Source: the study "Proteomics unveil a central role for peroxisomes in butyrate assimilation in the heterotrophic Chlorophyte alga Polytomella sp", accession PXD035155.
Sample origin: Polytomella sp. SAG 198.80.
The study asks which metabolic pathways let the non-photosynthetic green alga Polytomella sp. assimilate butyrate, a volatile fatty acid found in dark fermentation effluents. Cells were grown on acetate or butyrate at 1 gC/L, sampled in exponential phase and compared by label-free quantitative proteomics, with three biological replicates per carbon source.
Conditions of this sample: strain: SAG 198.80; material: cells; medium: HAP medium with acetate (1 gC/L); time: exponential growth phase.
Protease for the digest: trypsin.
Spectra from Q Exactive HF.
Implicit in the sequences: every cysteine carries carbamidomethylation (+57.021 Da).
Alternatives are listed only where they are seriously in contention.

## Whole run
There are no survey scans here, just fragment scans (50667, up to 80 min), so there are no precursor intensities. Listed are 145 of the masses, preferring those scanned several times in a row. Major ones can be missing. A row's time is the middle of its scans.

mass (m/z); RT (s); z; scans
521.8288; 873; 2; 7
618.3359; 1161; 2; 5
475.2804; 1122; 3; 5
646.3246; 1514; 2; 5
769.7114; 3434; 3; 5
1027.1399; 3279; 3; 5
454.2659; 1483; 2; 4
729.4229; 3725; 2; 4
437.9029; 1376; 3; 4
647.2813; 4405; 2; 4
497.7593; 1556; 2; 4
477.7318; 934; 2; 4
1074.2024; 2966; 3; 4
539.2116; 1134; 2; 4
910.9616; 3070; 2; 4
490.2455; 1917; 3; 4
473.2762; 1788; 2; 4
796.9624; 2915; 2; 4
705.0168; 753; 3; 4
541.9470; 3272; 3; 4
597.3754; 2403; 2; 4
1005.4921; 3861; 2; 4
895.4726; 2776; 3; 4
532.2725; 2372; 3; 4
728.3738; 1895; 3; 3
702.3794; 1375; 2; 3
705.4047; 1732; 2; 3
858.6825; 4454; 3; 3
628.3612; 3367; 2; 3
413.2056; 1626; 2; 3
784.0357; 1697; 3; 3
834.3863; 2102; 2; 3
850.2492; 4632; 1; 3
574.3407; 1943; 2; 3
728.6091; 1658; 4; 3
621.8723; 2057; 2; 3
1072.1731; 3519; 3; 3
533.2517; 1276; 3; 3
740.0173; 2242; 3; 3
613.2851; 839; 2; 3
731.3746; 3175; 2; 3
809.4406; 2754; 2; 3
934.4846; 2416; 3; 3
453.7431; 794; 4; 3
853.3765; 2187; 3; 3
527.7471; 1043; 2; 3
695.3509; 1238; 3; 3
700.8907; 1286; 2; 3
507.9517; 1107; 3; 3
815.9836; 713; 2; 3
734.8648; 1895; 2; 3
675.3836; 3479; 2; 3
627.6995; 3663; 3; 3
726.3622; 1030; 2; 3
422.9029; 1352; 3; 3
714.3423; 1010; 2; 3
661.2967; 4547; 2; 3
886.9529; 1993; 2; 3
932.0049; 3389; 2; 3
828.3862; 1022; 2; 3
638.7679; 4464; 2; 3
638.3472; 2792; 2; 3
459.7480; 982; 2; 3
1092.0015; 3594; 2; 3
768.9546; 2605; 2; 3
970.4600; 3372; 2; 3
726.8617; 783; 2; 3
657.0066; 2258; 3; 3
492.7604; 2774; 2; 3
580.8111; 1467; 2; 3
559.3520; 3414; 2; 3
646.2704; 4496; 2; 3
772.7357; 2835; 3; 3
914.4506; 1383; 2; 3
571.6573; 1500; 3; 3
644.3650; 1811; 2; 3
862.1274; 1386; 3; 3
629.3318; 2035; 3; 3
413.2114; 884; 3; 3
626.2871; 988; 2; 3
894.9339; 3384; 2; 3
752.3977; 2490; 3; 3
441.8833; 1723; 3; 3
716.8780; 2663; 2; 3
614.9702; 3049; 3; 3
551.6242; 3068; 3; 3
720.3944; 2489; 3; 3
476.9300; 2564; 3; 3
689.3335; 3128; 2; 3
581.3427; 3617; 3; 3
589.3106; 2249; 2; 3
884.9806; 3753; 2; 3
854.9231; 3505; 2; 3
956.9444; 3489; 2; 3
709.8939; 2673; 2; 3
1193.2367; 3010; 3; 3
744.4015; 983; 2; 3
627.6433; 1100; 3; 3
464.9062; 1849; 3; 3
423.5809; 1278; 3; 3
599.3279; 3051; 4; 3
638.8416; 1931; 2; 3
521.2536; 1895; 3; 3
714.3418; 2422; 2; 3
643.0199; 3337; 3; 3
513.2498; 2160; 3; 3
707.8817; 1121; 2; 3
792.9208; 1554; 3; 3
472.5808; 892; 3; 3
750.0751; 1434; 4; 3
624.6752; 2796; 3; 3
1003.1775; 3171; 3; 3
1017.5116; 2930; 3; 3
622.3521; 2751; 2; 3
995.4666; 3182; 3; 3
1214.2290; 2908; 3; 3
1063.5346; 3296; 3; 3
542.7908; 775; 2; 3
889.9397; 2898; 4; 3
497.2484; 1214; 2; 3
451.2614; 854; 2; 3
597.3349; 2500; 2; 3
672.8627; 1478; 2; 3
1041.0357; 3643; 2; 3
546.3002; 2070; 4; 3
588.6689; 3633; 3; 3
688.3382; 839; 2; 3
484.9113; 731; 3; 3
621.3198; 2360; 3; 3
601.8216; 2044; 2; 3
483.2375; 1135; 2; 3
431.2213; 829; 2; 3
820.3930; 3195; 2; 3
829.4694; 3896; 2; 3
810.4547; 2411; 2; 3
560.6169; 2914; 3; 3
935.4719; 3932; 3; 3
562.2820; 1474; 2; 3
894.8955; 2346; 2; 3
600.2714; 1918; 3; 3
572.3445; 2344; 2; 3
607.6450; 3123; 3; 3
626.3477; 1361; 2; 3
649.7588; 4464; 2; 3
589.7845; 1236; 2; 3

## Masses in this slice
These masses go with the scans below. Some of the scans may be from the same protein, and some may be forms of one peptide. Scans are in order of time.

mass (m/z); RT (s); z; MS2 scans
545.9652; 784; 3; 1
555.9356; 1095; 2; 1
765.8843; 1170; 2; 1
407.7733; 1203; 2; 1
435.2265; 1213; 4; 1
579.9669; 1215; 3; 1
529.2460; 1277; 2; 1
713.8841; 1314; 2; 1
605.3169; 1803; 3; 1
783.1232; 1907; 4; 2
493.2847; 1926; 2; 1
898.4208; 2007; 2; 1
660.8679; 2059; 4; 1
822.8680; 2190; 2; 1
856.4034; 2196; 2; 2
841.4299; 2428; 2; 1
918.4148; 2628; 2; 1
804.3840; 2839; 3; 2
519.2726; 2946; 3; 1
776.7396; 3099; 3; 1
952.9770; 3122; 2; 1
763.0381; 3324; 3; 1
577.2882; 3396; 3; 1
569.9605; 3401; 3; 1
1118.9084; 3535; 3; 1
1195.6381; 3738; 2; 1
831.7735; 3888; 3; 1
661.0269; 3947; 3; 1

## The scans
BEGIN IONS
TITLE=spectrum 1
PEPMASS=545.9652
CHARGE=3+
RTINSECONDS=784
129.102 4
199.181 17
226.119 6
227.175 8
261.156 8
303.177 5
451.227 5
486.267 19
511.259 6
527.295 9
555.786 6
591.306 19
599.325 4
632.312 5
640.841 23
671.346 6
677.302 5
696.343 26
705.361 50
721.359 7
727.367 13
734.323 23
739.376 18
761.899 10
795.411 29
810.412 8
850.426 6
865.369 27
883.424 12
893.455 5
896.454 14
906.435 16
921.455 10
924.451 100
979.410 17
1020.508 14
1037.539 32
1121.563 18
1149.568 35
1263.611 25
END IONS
Fragment ions:
y2 +NK 261.156
y4 +PQ 486.267
y6 +AN 671.346
y8 +PD 883.424
y10^2 +AR 555.786
y11^2 +A 591.306
y12^2 +V 640.841
y13^2 +E 705.361
y14^2 +L 761.899
b2 +LL 227.175
y1-H2O 129.102
y9-H2O^2 511.259
a2 199.181
Candidate: LLEVAARPDANPQNK - 99%
Protein: Importin N-terminal domain-containing protein (PPAR00522_LOCUS17982, A0A7S0VBW1, Polytomella parva)
Another precursor seems to contribute: INMGCVDQR [z=2] - y2 303.177, y5 677.302, y6 734.323, y7 865.369, y8 979.410

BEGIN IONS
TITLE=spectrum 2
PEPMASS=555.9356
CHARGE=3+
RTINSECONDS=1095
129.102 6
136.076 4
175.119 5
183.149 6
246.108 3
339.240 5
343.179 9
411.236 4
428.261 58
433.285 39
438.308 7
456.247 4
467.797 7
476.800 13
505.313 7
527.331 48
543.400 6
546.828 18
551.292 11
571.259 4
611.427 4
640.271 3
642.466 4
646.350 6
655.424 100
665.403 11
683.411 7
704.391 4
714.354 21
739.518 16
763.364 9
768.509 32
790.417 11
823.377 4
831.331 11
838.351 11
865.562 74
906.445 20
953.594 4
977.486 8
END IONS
Fragment ions:
y1 +R 175.119
y4 +YVN 551.292
y5 +Y 714.354
b8 838.351
a2 129.102
immonium Y 136.076
Candidate: GVHPSACELYYVNR at M+1 - 65% / another sequence or form - 35%
Protein: RNA cytidine acetyltransferase (PPAR00522_LOCUS20090, A0A7S0VSC8, Polytomella parva), if the peptide is right

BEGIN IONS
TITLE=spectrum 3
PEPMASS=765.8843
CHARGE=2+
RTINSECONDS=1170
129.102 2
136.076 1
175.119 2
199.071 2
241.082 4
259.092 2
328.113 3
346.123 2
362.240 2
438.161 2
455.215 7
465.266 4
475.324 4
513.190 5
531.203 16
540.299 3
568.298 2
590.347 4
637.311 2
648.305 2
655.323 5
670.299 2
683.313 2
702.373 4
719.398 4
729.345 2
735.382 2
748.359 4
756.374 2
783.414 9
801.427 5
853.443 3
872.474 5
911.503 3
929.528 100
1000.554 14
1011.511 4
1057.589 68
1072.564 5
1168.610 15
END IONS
Fragment ions:
y3 +SKK 362.240
y4 +L 475.324
y5 +D 590.347
y6 +E 719.398
y8 +PL 929.528
y8^2 465.266
y9 +A 1000.554
y10 +G 1057.589
b2 +[Acetyl]-SE 259.092
b3 +S 346.123
b5 +QG 531.203
y1-H2O 129.102
y6-NH3 702.373
y8-H2O 911.503
y11-NH3 1168.610
b2-H2O 241.082
b3-H2O 328.113
b5-H2O 513.190
internal PLED 455.215
internal PLEDL 568.298
Candidate: [Acetyl]-SESQGAPLEDLSKK - 99%
Protein: Mitogen-activated protein kinase (PPAR00522_LOCUS16205, A0A7S0VBZ4, Polytomella parva)

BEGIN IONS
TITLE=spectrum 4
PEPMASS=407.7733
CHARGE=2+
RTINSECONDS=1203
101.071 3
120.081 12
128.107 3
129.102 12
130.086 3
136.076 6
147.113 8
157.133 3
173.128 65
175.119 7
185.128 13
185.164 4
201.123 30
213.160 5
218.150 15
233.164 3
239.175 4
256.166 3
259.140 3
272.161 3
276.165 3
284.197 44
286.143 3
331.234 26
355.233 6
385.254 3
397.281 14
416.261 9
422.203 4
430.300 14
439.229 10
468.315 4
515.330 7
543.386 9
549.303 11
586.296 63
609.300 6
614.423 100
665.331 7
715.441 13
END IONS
Fragment ions:
y1 +K 147.113
y2 +A 218.150
y3 +I 331.234
y4 +V 430.300
y5 +L 543.386
y6 +A 614.423
b2 +TV 201.123
b3 +A 272.161
y1-H2O 129.102
y1-NH3 130.086
a2 173.128
internal AL-CO 157.133
internal AL 185.128
internal LV-CO 185.164
internal LV 213.160
internal VAL 284.197
internal ALVI 397.281
Candidate: TVALVIAK - 99%
Protein: Importin N-terminal domain-containing protein (PPAR00522_LOCUS17982, A0A7S0VBW1, Polytomella parva)

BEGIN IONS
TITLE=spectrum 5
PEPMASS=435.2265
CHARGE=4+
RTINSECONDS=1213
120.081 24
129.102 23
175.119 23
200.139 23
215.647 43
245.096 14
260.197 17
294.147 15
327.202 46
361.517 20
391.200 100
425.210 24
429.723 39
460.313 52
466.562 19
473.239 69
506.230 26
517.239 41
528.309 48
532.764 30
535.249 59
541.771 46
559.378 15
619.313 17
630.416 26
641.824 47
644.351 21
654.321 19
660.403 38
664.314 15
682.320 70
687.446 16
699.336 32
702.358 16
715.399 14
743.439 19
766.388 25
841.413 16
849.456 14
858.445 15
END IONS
Fragment ions:
y1 +R 175.119
y3^2 +VR 215.647
y7 858.445
y7^2 429.723
y8^2 +S 473.239
y9^2 +H 541.771
y9^3 361.517
y11^2 +SL 641.824
y12^2 +D 699.336
y12^3 466.562
y7-NH3 841.413
y9-H2O^2 532.764
a2 200.139
internal SLHS 425.210
Candidate: NLIDSLHSPESDVRR - 99%
Protein: Importin N-terminal domain-containing protein (PPAR00522_LOCUS17982, A0A7S0VBW1, Polytomella parva)

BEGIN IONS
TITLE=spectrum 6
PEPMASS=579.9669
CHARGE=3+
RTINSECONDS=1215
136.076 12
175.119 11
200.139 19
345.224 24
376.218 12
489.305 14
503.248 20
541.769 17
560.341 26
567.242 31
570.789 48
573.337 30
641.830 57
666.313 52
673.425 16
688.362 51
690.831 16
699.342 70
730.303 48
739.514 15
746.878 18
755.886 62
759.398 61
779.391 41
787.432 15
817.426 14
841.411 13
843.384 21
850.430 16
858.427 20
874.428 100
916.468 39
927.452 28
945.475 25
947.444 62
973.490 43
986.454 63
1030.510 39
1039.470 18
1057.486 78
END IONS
The same neutral mass as scan 5, at another charge and at about the same time. Shared peaks include scan 5's y1, y9^2, y11^2 and y12^2.
Fragment ions:
y1 +R 175.119
y8 945.475
y9^2 +H 541.769
y11^2 +SL 641.830
y12^2 +D 699.342
y13^2 +I 755.886
y7-NH3 841.411
y8-H2O 927.452
y12-NH3^2 690.831
y13-H2O^2 746.878
a2 200.139
Candidate: NLIDSLHSPESDVRR - 99%
Protein: Importin N-terminal domain-containing protein (PPAR00522_LOCUS17982, A0A7S0VBW1, Polytomella parva)

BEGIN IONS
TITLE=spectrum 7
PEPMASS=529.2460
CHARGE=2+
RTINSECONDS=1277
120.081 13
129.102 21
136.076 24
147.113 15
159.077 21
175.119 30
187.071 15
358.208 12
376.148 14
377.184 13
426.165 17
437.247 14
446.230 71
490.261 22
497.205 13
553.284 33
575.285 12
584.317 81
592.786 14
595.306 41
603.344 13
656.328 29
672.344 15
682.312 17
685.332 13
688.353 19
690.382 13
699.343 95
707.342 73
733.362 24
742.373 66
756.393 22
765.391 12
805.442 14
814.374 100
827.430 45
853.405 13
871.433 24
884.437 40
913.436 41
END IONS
Fragment ions:
y1 +K 147.113
y5 595.306
y6 +F 742.373
y7 +E 871.433
b2 +DA 187.071
y1-H2O 129.102
y7-H2O 853.405
a2 159.077
immonium F 120.081
immonium Y 136.076
Candidate: DAEFYDAVK - 99%
Protein: Probable methylthioribulose-1-phosphate dehydratase (PPAR00522_LOCUS7023, A0A7S0YHE9, Polytomella parva)

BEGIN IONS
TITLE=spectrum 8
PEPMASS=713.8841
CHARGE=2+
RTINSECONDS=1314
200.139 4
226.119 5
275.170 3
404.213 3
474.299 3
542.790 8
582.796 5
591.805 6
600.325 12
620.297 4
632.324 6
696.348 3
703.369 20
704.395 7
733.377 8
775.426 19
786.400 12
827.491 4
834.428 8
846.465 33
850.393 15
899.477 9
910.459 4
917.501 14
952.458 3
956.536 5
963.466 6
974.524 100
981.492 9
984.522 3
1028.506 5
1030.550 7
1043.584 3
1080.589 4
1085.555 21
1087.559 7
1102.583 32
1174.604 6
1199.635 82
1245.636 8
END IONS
Fragment ions:
y4 474.299
y6 +TE 704.395
y7 +A 775.426
y8 +A 846.465
y9 +A 917.501
y10 +G 974.524
y11 +Q 1102.583
y12 +P 1199.635
y12^2 600.325
y11-NH3 1085.555
y11-H2O^2 542.790
y12-NH3^2 591.805
a2 200.139
internal PQ 226.119
Candidate: NLPQGAAATESLVR - 99%
Protein: Importin N-terminal domain-containing protein (PPAR00522_LOCUS17982, A0A7S0VBW1, Polytomella parva)

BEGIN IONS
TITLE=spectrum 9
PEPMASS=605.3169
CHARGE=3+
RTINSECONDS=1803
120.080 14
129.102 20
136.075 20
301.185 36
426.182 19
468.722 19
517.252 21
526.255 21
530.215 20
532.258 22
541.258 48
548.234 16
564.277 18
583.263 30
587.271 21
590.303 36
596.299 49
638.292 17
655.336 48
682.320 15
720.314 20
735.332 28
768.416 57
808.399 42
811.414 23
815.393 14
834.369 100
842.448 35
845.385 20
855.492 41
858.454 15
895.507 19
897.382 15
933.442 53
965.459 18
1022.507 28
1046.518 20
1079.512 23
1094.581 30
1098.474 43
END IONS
Fragment ions:
y7 834.369
y8 +V 933.442
y9 +L 1046.518
b6 655.336
b7 +I 768.416
y1-H2O 129.102
Candidate: DLKPSNILVNANCDLK - 90%
Protein: Mitogen-activated protein kinase (PPAR00522_LOCUS16205, A0A7S0VBZ4, Polytomella parva)

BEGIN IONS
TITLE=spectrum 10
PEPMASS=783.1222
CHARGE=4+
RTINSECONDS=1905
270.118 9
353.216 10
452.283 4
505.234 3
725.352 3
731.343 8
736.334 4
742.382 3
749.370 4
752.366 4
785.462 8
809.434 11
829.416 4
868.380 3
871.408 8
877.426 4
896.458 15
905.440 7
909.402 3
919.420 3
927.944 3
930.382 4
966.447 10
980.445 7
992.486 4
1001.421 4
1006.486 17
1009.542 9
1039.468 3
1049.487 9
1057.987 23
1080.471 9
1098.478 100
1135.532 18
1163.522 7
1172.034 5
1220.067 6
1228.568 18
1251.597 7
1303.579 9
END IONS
Fragment ions:
y6 742.382
y7 +Y 905.440
y8 +T 1006.486
y9 +E 1135.532
y14^2 871.408
y15^2 +I 927.944
y16^2 +E 992.486
y17^2 +M 1057.987
y20^2 +NNI 1228.568
y6-NH3 725.352
y15-NH3^2 919.420
y17-NH3^2 1049.487
y20-NH3^2 1220.067
Candidate: STVDTAVNNIMEIHQNNIETYQQTTHK - 90%
Protein: Uncharacterized protein (PPAR00522_LOCUS7871, A0A7S0V118, Polytomella parva)

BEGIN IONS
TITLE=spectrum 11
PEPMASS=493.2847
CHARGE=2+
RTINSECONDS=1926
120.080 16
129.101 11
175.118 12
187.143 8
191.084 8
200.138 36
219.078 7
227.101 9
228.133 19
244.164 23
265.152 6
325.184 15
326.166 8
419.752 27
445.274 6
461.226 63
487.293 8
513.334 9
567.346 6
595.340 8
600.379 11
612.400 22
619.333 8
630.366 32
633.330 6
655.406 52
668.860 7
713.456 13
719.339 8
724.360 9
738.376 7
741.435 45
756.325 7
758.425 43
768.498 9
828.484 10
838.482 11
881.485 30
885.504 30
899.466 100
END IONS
Fragment ions:
y1 +R 175.118
y5 630.366
y6 +Q 758.425
b2 +NL 228.133
a2 200.138
Candidate: NLQGLVWR - 90%
Protein: Probable methylthioribulose-1-phosphate dehydratase (PPAR00522_LOCUS7023, A0A7S0YHE9, Polytomella parva)

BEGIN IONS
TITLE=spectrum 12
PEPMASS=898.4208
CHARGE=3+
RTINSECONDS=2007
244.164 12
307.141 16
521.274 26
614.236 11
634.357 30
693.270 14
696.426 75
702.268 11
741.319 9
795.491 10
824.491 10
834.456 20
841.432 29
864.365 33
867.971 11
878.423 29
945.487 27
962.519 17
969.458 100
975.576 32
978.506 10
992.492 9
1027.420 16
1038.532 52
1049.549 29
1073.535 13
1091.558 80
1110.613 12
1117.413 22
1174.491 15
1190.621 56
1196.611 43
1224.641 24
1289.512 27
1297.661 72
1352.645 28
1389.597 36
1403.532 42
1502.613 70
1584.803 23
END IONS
Fragment ions:
y2 +CK 307.141
y4 +TI 521.274
y5 +I 634.357
y7 +SI 834.456
y8 +Q 962.519
y9 +E 1091.558
y10 +V 1190.621
b13 1289.512
b14 +N 1403.532
b14^2 702.268
b15 +V 1502.613
y8-NH3 945.487
b14-H2O^2 693.270
Candidate: SAQTSASMHGDSENVVEQSIITICK at M+1 - 90%
Protein: Importin N-terminal domain-containing protein (PPAR00522_LOCUS17982, A0A7S0VBW1, Polytomella parva)

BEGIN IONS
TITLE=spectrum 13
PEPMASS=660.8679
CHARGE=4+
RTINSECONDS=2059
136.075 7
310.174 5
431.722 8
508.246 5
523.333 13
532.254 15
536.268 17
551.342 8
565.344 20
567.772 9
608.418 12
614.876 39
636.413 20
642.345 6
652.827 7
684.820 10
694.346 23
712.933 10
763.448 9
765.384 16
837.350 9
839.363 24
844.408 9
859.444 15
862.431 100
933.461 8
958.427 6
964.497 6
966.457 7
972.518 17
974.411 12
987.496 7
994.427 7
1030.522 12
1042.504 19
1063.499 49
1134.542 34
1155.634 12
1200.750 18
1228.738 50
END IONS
Fragment ions:
y4 508.246
y6 +SV 694.346
y7 +A 765.384
y8 +P 862.431
y8^2 431.722
y9 +A 933.461
y10 +P 1030.522
b7 763.448
b11^2 565.344
b12 +V 1228.738
b12^2 614.876
b14^2 +PV 712.933
a12 1200.750
Candidate: RPGNKPIPGLVVPVEGPAPASVGEFR - 90%
Protein: Probable methylthioribulose-1-phosphate dehydratase (PPAR00522_LOCUS7023, A0A7S0YHE9, Polytomella parva)

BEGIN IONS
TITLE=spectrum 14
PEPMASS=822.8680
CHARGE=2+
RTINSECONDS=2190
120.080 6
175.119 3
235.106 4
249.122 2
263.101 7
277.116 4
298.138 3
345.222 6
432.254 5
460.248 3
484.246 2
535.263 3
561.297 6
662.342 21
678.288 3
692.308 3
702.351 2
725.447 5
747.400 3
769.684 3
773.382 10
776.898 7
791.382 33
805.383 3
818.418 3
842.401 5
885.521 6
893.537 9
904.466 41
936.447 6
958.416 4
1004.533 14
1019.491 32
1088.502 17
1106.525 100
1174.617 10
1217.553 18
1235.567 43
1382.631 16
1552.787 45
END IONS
Fragment ions:
y1 +R 175.119
y3 +AV 345.222
y4 +D 460.248
y5 +T 561.297
y6 +T 662.342
y7 +E 791.382
y8 +L 904.466
y9 +D 1019.491
y10 +S 1106.525
y11 +E 1235.567
y12 +F 1382.631
b2 +FD 263.101
y11-H2O 1217.553
a2 235.106
internal FE-CO 249.122
internal FE 277.116
immonium F 120.080
Candidate: FDFESDLETTDAVR - 99%
Protein: Mitogen-activated protein kinase (PPAR00522_LOCUS16205, A0A7S0VBZ4, Polytomella parva)

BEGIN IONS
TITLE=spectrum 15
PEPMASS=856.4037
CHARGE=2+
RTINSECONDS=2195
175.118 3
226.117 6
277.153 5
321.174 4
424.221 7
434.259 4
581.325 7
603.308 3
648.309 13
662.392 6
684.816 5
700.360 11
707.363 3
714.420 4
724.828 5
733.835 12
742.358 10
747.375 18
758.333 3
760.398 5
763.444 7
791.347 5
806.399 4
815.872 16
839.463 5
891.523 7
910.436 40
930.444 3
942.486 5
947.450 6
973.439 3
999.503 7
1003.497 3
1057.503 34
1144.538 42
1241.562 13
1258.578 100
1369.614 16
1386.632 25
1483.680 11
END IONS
Fragment ions:
y1 +R 175.118
y5 648.309
y6 +V 747.375
y7 +Y 910.436
y8 +F 1057.503
y9 +S 1144.538
y10 +N 1258.578
y11 +Q 1386.632
y12 +P 1483.680
y12^2 742.358
y10-NH3 1241.562
y11-NH3 1369.614
y11-H2O^2 684.816
y12-NH3^2 733.835
internal PQ 226.117
Candidate: DLPQNSFYVCEAIR - 99%
Protein: Importin N-terminal domain-containing protein (PPAR00522_LOCUS17982, A0A7S0VBW1, Polytomella parva)

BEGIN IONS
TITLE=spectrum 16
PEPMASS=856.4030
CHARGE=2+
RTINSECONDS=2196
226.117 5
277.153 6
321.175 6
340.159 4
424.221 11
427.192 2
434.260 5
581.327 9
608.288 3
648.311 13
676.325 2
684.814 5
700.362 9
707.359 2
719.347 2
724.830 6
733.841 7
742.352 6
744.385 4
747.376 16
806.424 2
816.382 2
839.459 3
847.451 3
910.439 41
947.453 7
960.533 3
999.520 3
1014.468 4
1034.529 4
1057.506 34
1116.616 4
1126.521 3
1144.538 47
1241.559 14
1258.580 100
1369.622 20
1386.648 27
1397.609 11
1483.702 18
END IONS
The same precursor as scan 15 and at about the same time. Recurring here: scan 15's y6, y7, y8, y9, y10, y11, y12 and y12^2.
Fragment ions:
y5 648.311
y6 +V 747.376
y7 +Y 910.439
y8 +F 1057.506
y9 +S 1144.538
y10 +N 1258.580
y11 +Q 1386.648
y12 +P 1483.702
y12^2 742.352
y9-H2O 1126.521
y10-NH3 1241.559
y11-NH3 1369.622
y11-H2O^2 684.814
y12-NH3^2 733.841
internal PQ 226.117
internal PQN 340.159
internal PQNS 427.192
Candidate: DLPQNSFYVCEAIR - 99%
Protein: Importin N-terminal domain-containing protein (PPAR00522_LOCUS17982, A0A7S0VBW1, Polytomella parva)

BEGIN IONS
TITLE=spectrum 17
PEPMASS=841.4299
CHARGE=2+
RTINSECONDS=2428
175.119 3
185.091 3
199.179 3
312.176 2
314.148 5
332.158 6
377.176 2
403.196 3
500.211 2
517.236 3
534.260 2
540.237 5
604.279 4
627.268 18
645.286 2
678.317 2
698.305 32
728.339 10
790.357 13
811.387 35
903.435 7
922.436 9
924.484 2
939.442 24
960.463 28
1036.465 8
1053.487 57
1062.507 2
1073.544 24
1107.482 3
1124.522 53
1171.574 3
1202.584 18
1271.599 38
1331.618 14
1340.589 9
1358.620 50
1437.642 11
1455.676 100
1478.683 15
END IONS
Fragment ions:
y1 +R 175.119
y3 +SD 377.176
y4 +Y 540.237
y5 +S 627.268
y6 +A 698.305
y7 +L 811.387
y8 +Q 939.442
y9 +N 1053.487
y10 +A 1124.522
y11 +F 1271.599
y12 +S 1358.620
y13 +P 1455.676
y13^2 728.339
y9-NH3 1036.465
a2 199.179
internal PS 185.091
internal PSF-H2O 314.148
internal PSF 332.158
internal PSFA 403.196
internal PSFAN 517.236
Candidate: ILPSFANQLASYSDR - 99%
Protein: Importin N-terminal domain-containing protein (PPAR00522_LOCUS17982, A0A7S0VBW1, Polytomella parva)

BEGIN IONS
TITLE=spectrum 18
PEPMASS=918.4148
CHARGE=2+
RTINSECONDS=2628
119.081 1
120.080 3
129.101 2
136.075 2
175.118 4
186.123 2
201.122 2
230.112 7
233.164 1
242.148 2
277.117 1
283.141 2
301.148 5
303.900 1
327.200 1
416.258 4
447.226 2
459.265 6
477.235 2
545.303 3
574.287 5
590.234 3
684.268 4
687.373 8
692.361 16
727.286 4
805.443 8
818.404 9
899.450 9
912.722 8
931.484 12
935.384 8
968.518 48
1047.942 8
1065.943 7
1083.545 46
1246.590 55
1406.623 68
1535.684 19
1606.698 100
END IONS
Fragment ions:
y1 +R 175.118
y4 +AAV 416.258
y5 +E 545.303
y6 +F 692.361
y7 +L 805.443
y8 +Y 968.518
y9 +D 1083.545
y10 +Y 1246.590
y11 +C 1406.623
y12 +E 1535.684
y13 +A 1606.698
b2 +TQ 230.112
b3 +A 301.148
b5 +EC 590.234
b3-H2O 283.141
internal AAV 242.148
internal FE 277.117
immonium F 120.080
immonium Y 136.075
Candidate: TQAECYDYLFEAAVR - 99%
Protein: Probable methylthioribulose-1-phosphate dehydratase (PPAR00522_LOCUS7023, A0A7S0YHE9, Polytomella parva)

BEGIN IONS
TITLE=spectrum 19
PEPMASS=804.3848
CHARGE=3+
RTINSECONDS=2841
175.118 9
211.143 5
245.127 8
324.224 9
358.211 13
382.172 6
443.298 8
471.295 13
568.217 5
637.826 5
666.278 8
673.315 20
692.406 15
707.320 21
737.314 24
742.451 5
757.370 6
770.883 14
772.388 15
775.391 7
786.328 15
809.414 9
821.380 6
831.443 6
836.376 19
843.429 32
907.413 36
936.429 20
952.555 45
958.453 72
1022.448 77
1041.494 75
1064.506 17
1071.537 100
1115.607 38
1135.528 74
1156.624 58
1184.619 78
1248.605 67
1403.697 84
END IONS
Fragment ions:
y1 +R 175.118
y5 692.406
y7 +FL 952.555
y8 +Y 1115.607
y10 +CQ 1403.697
y11^2 +H 770.883
y14^2 +SED 936.429
y16^2 +PL 1041.494
Candidate: SNQPLSEDHCQYFLYQILR - 90%
Protein: Mitogen-activated protein kinase (PPAR00522_LOCUS16205, A0A7S0VBZ4, Polytomella parva)
Another precursor seems to contribute: FPILLDAVASEM[Oxidation]QR [z=2] - b2 245.127, b3 358.211, b4 471.295, y5 666.278, y6 737.314, y9 1022.448, y10 1135.528, y11 1248.605

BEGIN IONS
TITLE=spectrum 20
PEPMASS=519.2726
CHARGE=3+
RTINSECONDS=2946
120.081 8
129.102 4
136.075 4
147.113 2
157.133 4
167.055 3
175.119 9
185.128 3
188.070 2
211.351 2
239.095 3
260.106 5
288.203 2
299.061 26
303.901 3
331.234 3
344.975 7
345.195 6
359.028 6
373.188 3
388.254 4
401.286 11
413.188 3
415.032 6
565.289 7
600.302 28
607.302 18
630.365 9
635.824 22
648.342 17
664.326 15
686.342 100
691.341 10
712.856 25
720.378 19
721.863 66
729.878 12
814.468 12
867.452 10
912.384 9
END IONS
Fragment ions:
y1 +R 175.119
y2 +I 288.203
y3 +L 401.286
y5 +ND 630.365
y7 +AI 814.468
y10^2 +AYE[Cation:Na] 600.302
y11^2 +A 635.824
y12^2 +T 686.342
y13^2 +A 721.863
b2 +LA 185.128
y13-H2O^2 712.856
a2 157.133
immonium Y 136.075
Candidate: LATAAYEAINDLIR, carrying a sodium ion in place of a proton (+21.982 Da) at an undetermined site - 90%
Protein: Importin N-terminal domain-containing protein (PPAR00522_LOCUS17982, A0A7S0VBW1, Polytomella parva)

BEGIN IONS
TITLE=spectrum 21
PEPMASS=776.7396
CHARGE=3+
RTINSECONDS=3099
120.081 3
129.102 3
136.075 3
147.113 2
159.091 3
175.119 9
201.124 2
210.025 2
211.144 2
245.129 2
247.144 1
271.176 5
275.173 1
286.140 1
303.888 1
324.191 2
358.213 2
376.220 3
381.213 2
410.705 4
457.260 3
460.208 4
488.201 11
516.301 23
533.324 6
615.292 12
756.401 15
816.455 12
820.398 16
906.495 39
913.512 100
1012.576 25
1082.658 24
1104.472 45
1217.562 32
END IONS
Fragment ions:
y1 +R 175.119
y7 816.455
y8 +P 913.512
y8^2 457.260
y9 +V 1012.576
b10 1104.472
b11 +L 1217.562
internal PI 211.144
immonium F 120.081
immonium Y 136.075
Candidate: GLEGHGFYDQLVVPIIENTAR - 90%
Protein: Probable methylthioribulose-1-phosphate dehydratase (PPAR00522_LOCUS7023, A0A7S0YHE9, Polytomella parva)

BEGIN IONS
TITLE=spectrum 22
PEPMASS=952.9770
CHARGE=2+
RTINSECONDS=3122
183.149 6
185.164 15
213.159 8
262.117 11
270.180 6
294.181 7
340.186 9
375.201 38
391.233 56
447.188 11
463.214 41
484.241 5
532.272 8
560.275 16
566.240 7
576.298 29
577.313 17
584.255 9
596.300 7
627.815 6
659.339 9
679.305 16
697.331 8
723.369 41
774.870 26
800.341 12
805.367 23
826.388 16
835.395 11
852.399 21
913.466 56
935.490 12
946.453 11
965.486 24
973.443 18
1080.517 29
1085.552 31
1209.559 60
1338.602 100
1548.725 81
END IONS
Fragment ions:
y4 463.214
y5 +I 576.298
y6 +F 723.369
y7 +E 852.399
y8 +L 965.486
y9 +D 1080.517
y10 +E 1209.559
y11 +E 1338.602
y13 +PL 1548.725
y13^2 774.870
b2 +VI 213.159
b3 +G 270.180
a2 185.164
internal PLE 340.186
internal PLEED 584.255
Candidate: VIGSPLEEDLEFISNDK - 99%
Protein: Mitogen-activated protein kinase (PPAR00522_LOCUS16205, A0A7S0VBZ4, Polytomella parva)

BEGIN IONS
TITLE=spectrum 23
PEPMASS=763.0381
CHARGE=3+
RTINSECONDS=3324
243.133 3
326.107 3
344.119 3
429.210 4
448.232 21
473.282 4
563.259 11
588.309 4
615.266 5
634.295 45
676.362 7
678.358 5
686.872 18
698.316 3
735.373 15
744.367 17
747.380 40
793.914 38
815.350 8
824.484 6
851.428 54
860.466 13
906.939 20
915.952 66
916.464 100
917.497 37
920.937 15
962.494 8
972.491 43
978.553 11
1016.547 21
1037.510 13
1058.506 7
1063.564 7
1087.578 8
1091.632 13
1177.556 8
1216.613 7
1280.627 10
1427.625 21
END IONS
Fragment ions:
y3 +LCR 448.232
y4 +D 563.259
y5 +A 634.295
y6 +L 747.380
y7 +L 860.466
y8 +G 917.497
y9 +V 1016.547
y10 +A 1087.578
y11 +E 1216.613
y12^2 +R 686.872
y14^2 +VD 793.914
y15^2 +D 851.428
y16^2 +E 915.952
y17^2 +I 972.491
b4 344.119
b14 1427.625
y12-NH3^2 678.358
y13-H2O^2 735.373
y16-H2O^2 906.939
b4-H2O 326.107
internal IE 243.133
Candidate: GDGNIEDVDREAVGLLADLCR - 99%
Protein: Importin N-terminal domain-containing protein (PPAR00522_LOCUS17982, A0A7S0VBW1, Polytomella parva)

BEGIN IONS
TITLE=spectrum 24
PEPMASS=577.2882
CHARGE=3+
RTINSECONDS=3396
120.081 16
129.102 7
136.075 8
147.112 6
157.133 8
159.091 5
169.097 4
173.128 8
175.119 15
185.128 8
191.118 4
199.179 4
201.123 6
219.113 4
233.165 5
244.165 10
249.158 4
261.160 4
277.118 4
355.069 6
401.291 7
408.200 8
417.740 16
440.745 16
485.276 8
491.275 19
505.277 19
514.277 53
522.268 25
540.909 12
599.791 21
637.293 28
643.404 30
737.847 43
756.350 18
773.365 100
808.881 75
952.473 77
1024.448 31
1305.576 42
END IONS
Fragment ions:
y1 +R 175.119
y4 +FAE 522.268
y5 +D 637.293
y13^2 737.847
y14^2 +A 773.365
y15^2 +A 808.881
b2 +LA 185.128
a2 157.133
internal AF-CO 191.118
internal AF 219.113
immonium F 120.081
Candidate: LAAFEALGNAIDFAER with a sodium ion in place of a proton (+21.982 Da); the site is not settled - 40% / another sequence or form - 60%
Protein: Importin N-terminal domain-containing protein (PPAR00522_LOCUS17982, A0A7S0VBW1, Polytomella parva), if the peptide is right

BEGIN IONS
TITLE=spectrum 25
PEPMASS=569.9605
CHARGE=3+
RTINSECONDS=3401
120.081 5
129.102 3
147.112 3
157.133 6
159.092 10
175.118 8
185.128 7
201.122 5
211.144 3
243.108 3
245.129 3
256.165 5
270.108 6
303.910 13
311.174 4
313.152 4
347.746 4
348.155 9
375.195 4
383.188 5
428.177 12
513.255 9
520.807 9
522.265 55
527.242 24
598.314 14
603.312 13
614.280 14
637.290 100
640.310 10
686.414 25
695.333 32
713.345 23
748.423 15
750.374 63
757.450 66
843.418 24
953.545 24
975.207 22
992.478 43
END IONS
Fragment ions:
y1 +R 175.118
y3 +AE 375.195
y4 +F 522.265
y5 +D 637.290
y6 +I 750.374
y9 +GNA 992.478
b2 +LA 185.128
b3 +A 256.165
b6 +FEA 603.312
a2 157.133
internal GNA 243.108
internal AFE 348.155
immonium F 120.081
Candidate: LAAFEALGNAIDFAER - 99%
Protein: Importin N-terminal domain-containing protein (PPAR00522_LOCUS17982, A0A7S0VBW1, Polytomella parva)

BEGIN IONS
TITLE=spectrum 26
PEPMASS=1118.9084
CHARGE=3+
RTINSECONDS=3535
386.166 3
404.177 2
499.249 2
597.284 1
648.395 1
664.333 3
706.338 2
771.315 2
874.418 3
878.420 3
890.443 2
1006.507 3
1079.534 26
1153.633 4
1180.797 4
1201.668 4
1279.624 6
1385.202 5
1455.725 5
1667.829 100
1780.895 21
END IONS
Fragment ions:
y6 706.338
y9 +PYI 1079.534
y12 +FTK 1455.725
y14 +PD 1667.829
y15 +L 1780.895
b4 404.177
b4-H2O 386.166
b5-H2O 499.249
Candidate: STNTIAPIYETGVNLLPDFTKPYITTAEER - 60% / another sequence or form - 40%
Protein: Uncharacterized protein (PPAR00522_LOCUS7871, A0A7S0V118, Polytomella parva), if the peptide is right

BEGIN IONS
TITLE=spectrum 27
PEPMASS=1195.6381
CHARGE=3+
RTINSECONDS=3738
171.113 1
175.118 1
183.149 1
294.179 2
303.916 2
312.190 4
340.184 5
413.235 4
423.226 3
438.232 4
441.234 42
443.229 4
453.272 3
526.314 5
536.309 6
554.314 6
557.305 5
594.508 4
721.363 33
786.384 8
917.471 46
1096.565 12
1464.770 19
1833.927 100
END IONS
Fragment ions: -
Candidate: unidentified

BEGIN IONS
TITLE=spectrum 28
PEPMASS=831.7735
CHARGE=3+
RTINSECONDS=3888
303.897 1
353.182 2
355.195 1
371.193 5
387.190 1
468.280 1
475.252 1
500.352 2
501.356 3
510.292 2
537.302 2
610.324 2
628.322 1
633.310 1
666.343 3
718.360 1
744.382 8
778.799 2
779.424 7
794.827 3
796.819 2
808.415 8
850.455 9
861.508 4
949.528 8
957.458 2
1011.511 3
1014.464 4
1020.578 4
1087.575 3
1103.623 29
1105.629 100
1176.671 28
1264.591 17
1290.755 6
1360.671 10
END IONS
Fragment ions:
y5 537.302
y6 +E 666.343
y7 +I 779.424
y8 +A 850.455
y9 +V 949.528
y10 +A 1020.578
b9 1011.511
b12 +FSD 1360.671
Candidate: NVKPELLGCFSDIAVAIEGSFVK - 90%
Protein: Importin N-terminal domain-containing protein (PPAR00522_LOCUS17982, A0A7S0VBW1, Polytomella parva)

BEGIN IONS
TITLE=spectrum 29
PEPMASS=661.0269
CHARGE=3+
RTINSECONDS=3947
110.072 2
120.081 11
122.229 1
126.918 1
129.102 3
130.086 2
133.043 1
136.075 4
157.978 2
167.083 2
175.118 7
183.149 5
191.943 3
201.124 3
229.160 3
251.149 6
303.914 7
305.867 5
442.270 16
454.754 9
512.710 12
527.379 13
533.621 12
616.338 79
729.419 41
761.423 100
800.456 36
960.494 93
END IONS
Fragment ions:
y1 +R 175.118
y6 616.338
y7 +I 729.419
y8 +A 800.456
y9 +C 960.494
b2 +HL 251.149
b7 761.423
b8^2 +F 454.754
internal SL 201.124
immonium H 110.072
immonium F 120.081
immonium C(cam) 133.043
Candidate: HLPSLVNFICAIGAEIAR - 90%
Protein: Importin N-terminal domain-containing protein (PPAR00522_LOCUS17982, A0A7S0VBW1, Polytomella parva)

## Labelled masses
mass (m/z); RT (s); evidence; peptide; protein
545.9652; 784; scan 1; LLEVAARPDANPQNK; Importin N-terminal domain-containing protein (A0A7S0VBW1)
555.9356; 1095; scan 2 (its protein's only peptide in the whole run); GVHPSACELYYVNR at M+1 (uncertain); RNA cytidine acetyltransferase (A0A7S0VSC8), if the peptide is right (rests on one peptide)
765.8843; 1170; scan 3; [Acetyl]-SESQGAPLEDLSKK; Mitogen-activated protein kinase (A0A7S0VBZ4)
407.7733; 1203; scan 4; TVALVIAK; Importin N-terminal domain-containing protein (A0A7S0VBW1)
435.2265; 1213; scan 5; NLIDSLHSPESDVRR; Importin N-terminal domain-containing protein (A0A7S0VBW1)
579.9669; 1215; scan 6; NLIDSLHSPESDVRR; Importin N-terminal domain-containing protein (A0A7S0VBW1)
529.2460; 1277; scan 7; DAEFYDAVK; Probable methylthioribulose-1-phosphate dehydratase (A0A7S0YHE9)
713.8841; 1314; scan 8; NLPQGAAATESLVR; Importin N-terminal domain-containing protein (A0A7S0VBW1)
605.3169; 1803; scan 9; DLKPSNILVNANCDLK; Mitogen-activated protein kinase (A0A7S0VBZ4)
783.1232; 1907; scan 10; STVDTAVNNIMEIHQNNIETYQQTTHK; Uncharacterized protein (A0A7S0V118)
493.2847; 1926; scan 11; NLQGLVWR; Probable methylthioribulose-1-phosphate dehydratase (A0A7S0YHE9)
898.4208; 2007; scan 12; SAQTSASMHGDSENVVEQSIITICK at M+1; Importin N-terminal domain-containing protein (A0A7S0VBW1)
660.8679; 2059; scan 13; RPGNKPIPGLVVPVEGPAPASVGEFR; Probable methylthioribulose-1-phosphate dehydratase (A0A7S0YHE9)
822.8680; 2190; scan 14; FDFESDLETTDAVR; Mitogen-activated protein kinase (A0A7S0VBZ4)
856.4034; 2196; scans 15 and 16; DLPQNSFYVCEAIR; Importin N-terminal domain-containing protein (A0A7S0VBW1)
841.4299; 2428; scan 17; ILPSFANQLASYSDR; Importin N-terminal domain-containing protein (A0A7S0VBW1)
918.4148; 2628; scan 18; TQAECYDYLFEAAVR; Probable methylthioribulose-1-phosphate dehydratase (A0A7S0YHE9)
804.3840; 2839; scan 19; SNQPLSEDHCQYFLYQILR; Mitogen-activated protein kinase (A0A7S0VBZ4)
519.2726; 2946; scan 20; LATAAYEAINDLIR + a sodium ion in place of a proton (+21.982 Da) (site open); Importin N-terminal domain-containing protein (A0A7S0VBW1)
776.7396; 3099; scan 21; GLEGHGFYDQLVVPIIENTAR; Probable methylthioribulose-1-phosphate dehydratase (A0A7S0YHE9)
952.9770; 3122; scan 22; VIGSPLEEDLEFISNDK; Mitogen-activated protein kinase (A0A7S0VBZ4)
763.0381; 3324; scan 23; GDGNIEDVDREAVGLLADLCR; Importin N-terminal domain-containing protein (A0A7S0VBW1)
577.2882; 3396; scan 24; LAAFEALGNAIDFAER + a sodium ion in place of a proton (+21.982 Da) (site open) (only a guess); Importin N-terminal domain-containing protein (A0A7S0VBW1), if the peptide is right
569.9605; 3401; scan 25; LAAFEALGNAIDFAER; Importin N-terminal domain-containing protein (A0A7S0VBW1)
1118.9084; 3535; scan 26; STNTIAPIYETGVNLLPDFTKPYITTAEER (uncertain); Uncharacterized protein (A0A7S0V118), if the peptide is right
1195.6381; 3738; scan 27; unknown; -
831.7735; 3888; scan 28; NVKPELLGCFSDIAVAIEGSFVK; Importin N-terminal domain-containing protein (A0A7S0VBW1)
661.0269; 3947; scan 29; HLPSLVNFICAIGAEIAR; Importin N-terminal domain-containing protein (A0A7S0VBW1)

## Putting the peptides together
- Scans 1, 4, 5, 6, 8, 12, 15, 16, 17, 20, 23, 25, 28 and 29: 12 peptides of Importin N-terminal domain-containing protein (PPAR00522_LOCUS17982, A0A7S0VBW1, Polytomella parva). These scans cover residues 102-124, 201-216, 473-486, 511-539, 713-735, 793-860 and 868-892 of its 899 residues. Scan 24 may belong here too.
- Scans 3, 9, 14, 19 and 22: 5 peptides of Mitogen-activated protein kinase (PPAR00522_LOCUS16205, A0A7S0VBZ4, Polytomella parva). These scans cover residues 2-15, 139-157, 171-186, 264-280 and 352-365 of its 632 residues.
- Scans 7, 11, 13, 18 and 21: 5 peptides of Probable methylthioribulose-1-phosphate dehydratase (PPAR00522_LOCUS7023, A0A7S0YHE9, Polytomella parva). These scans cover residues 132-152, 192-206, 306-314, 392-399 and 513-538 of its 548 residues.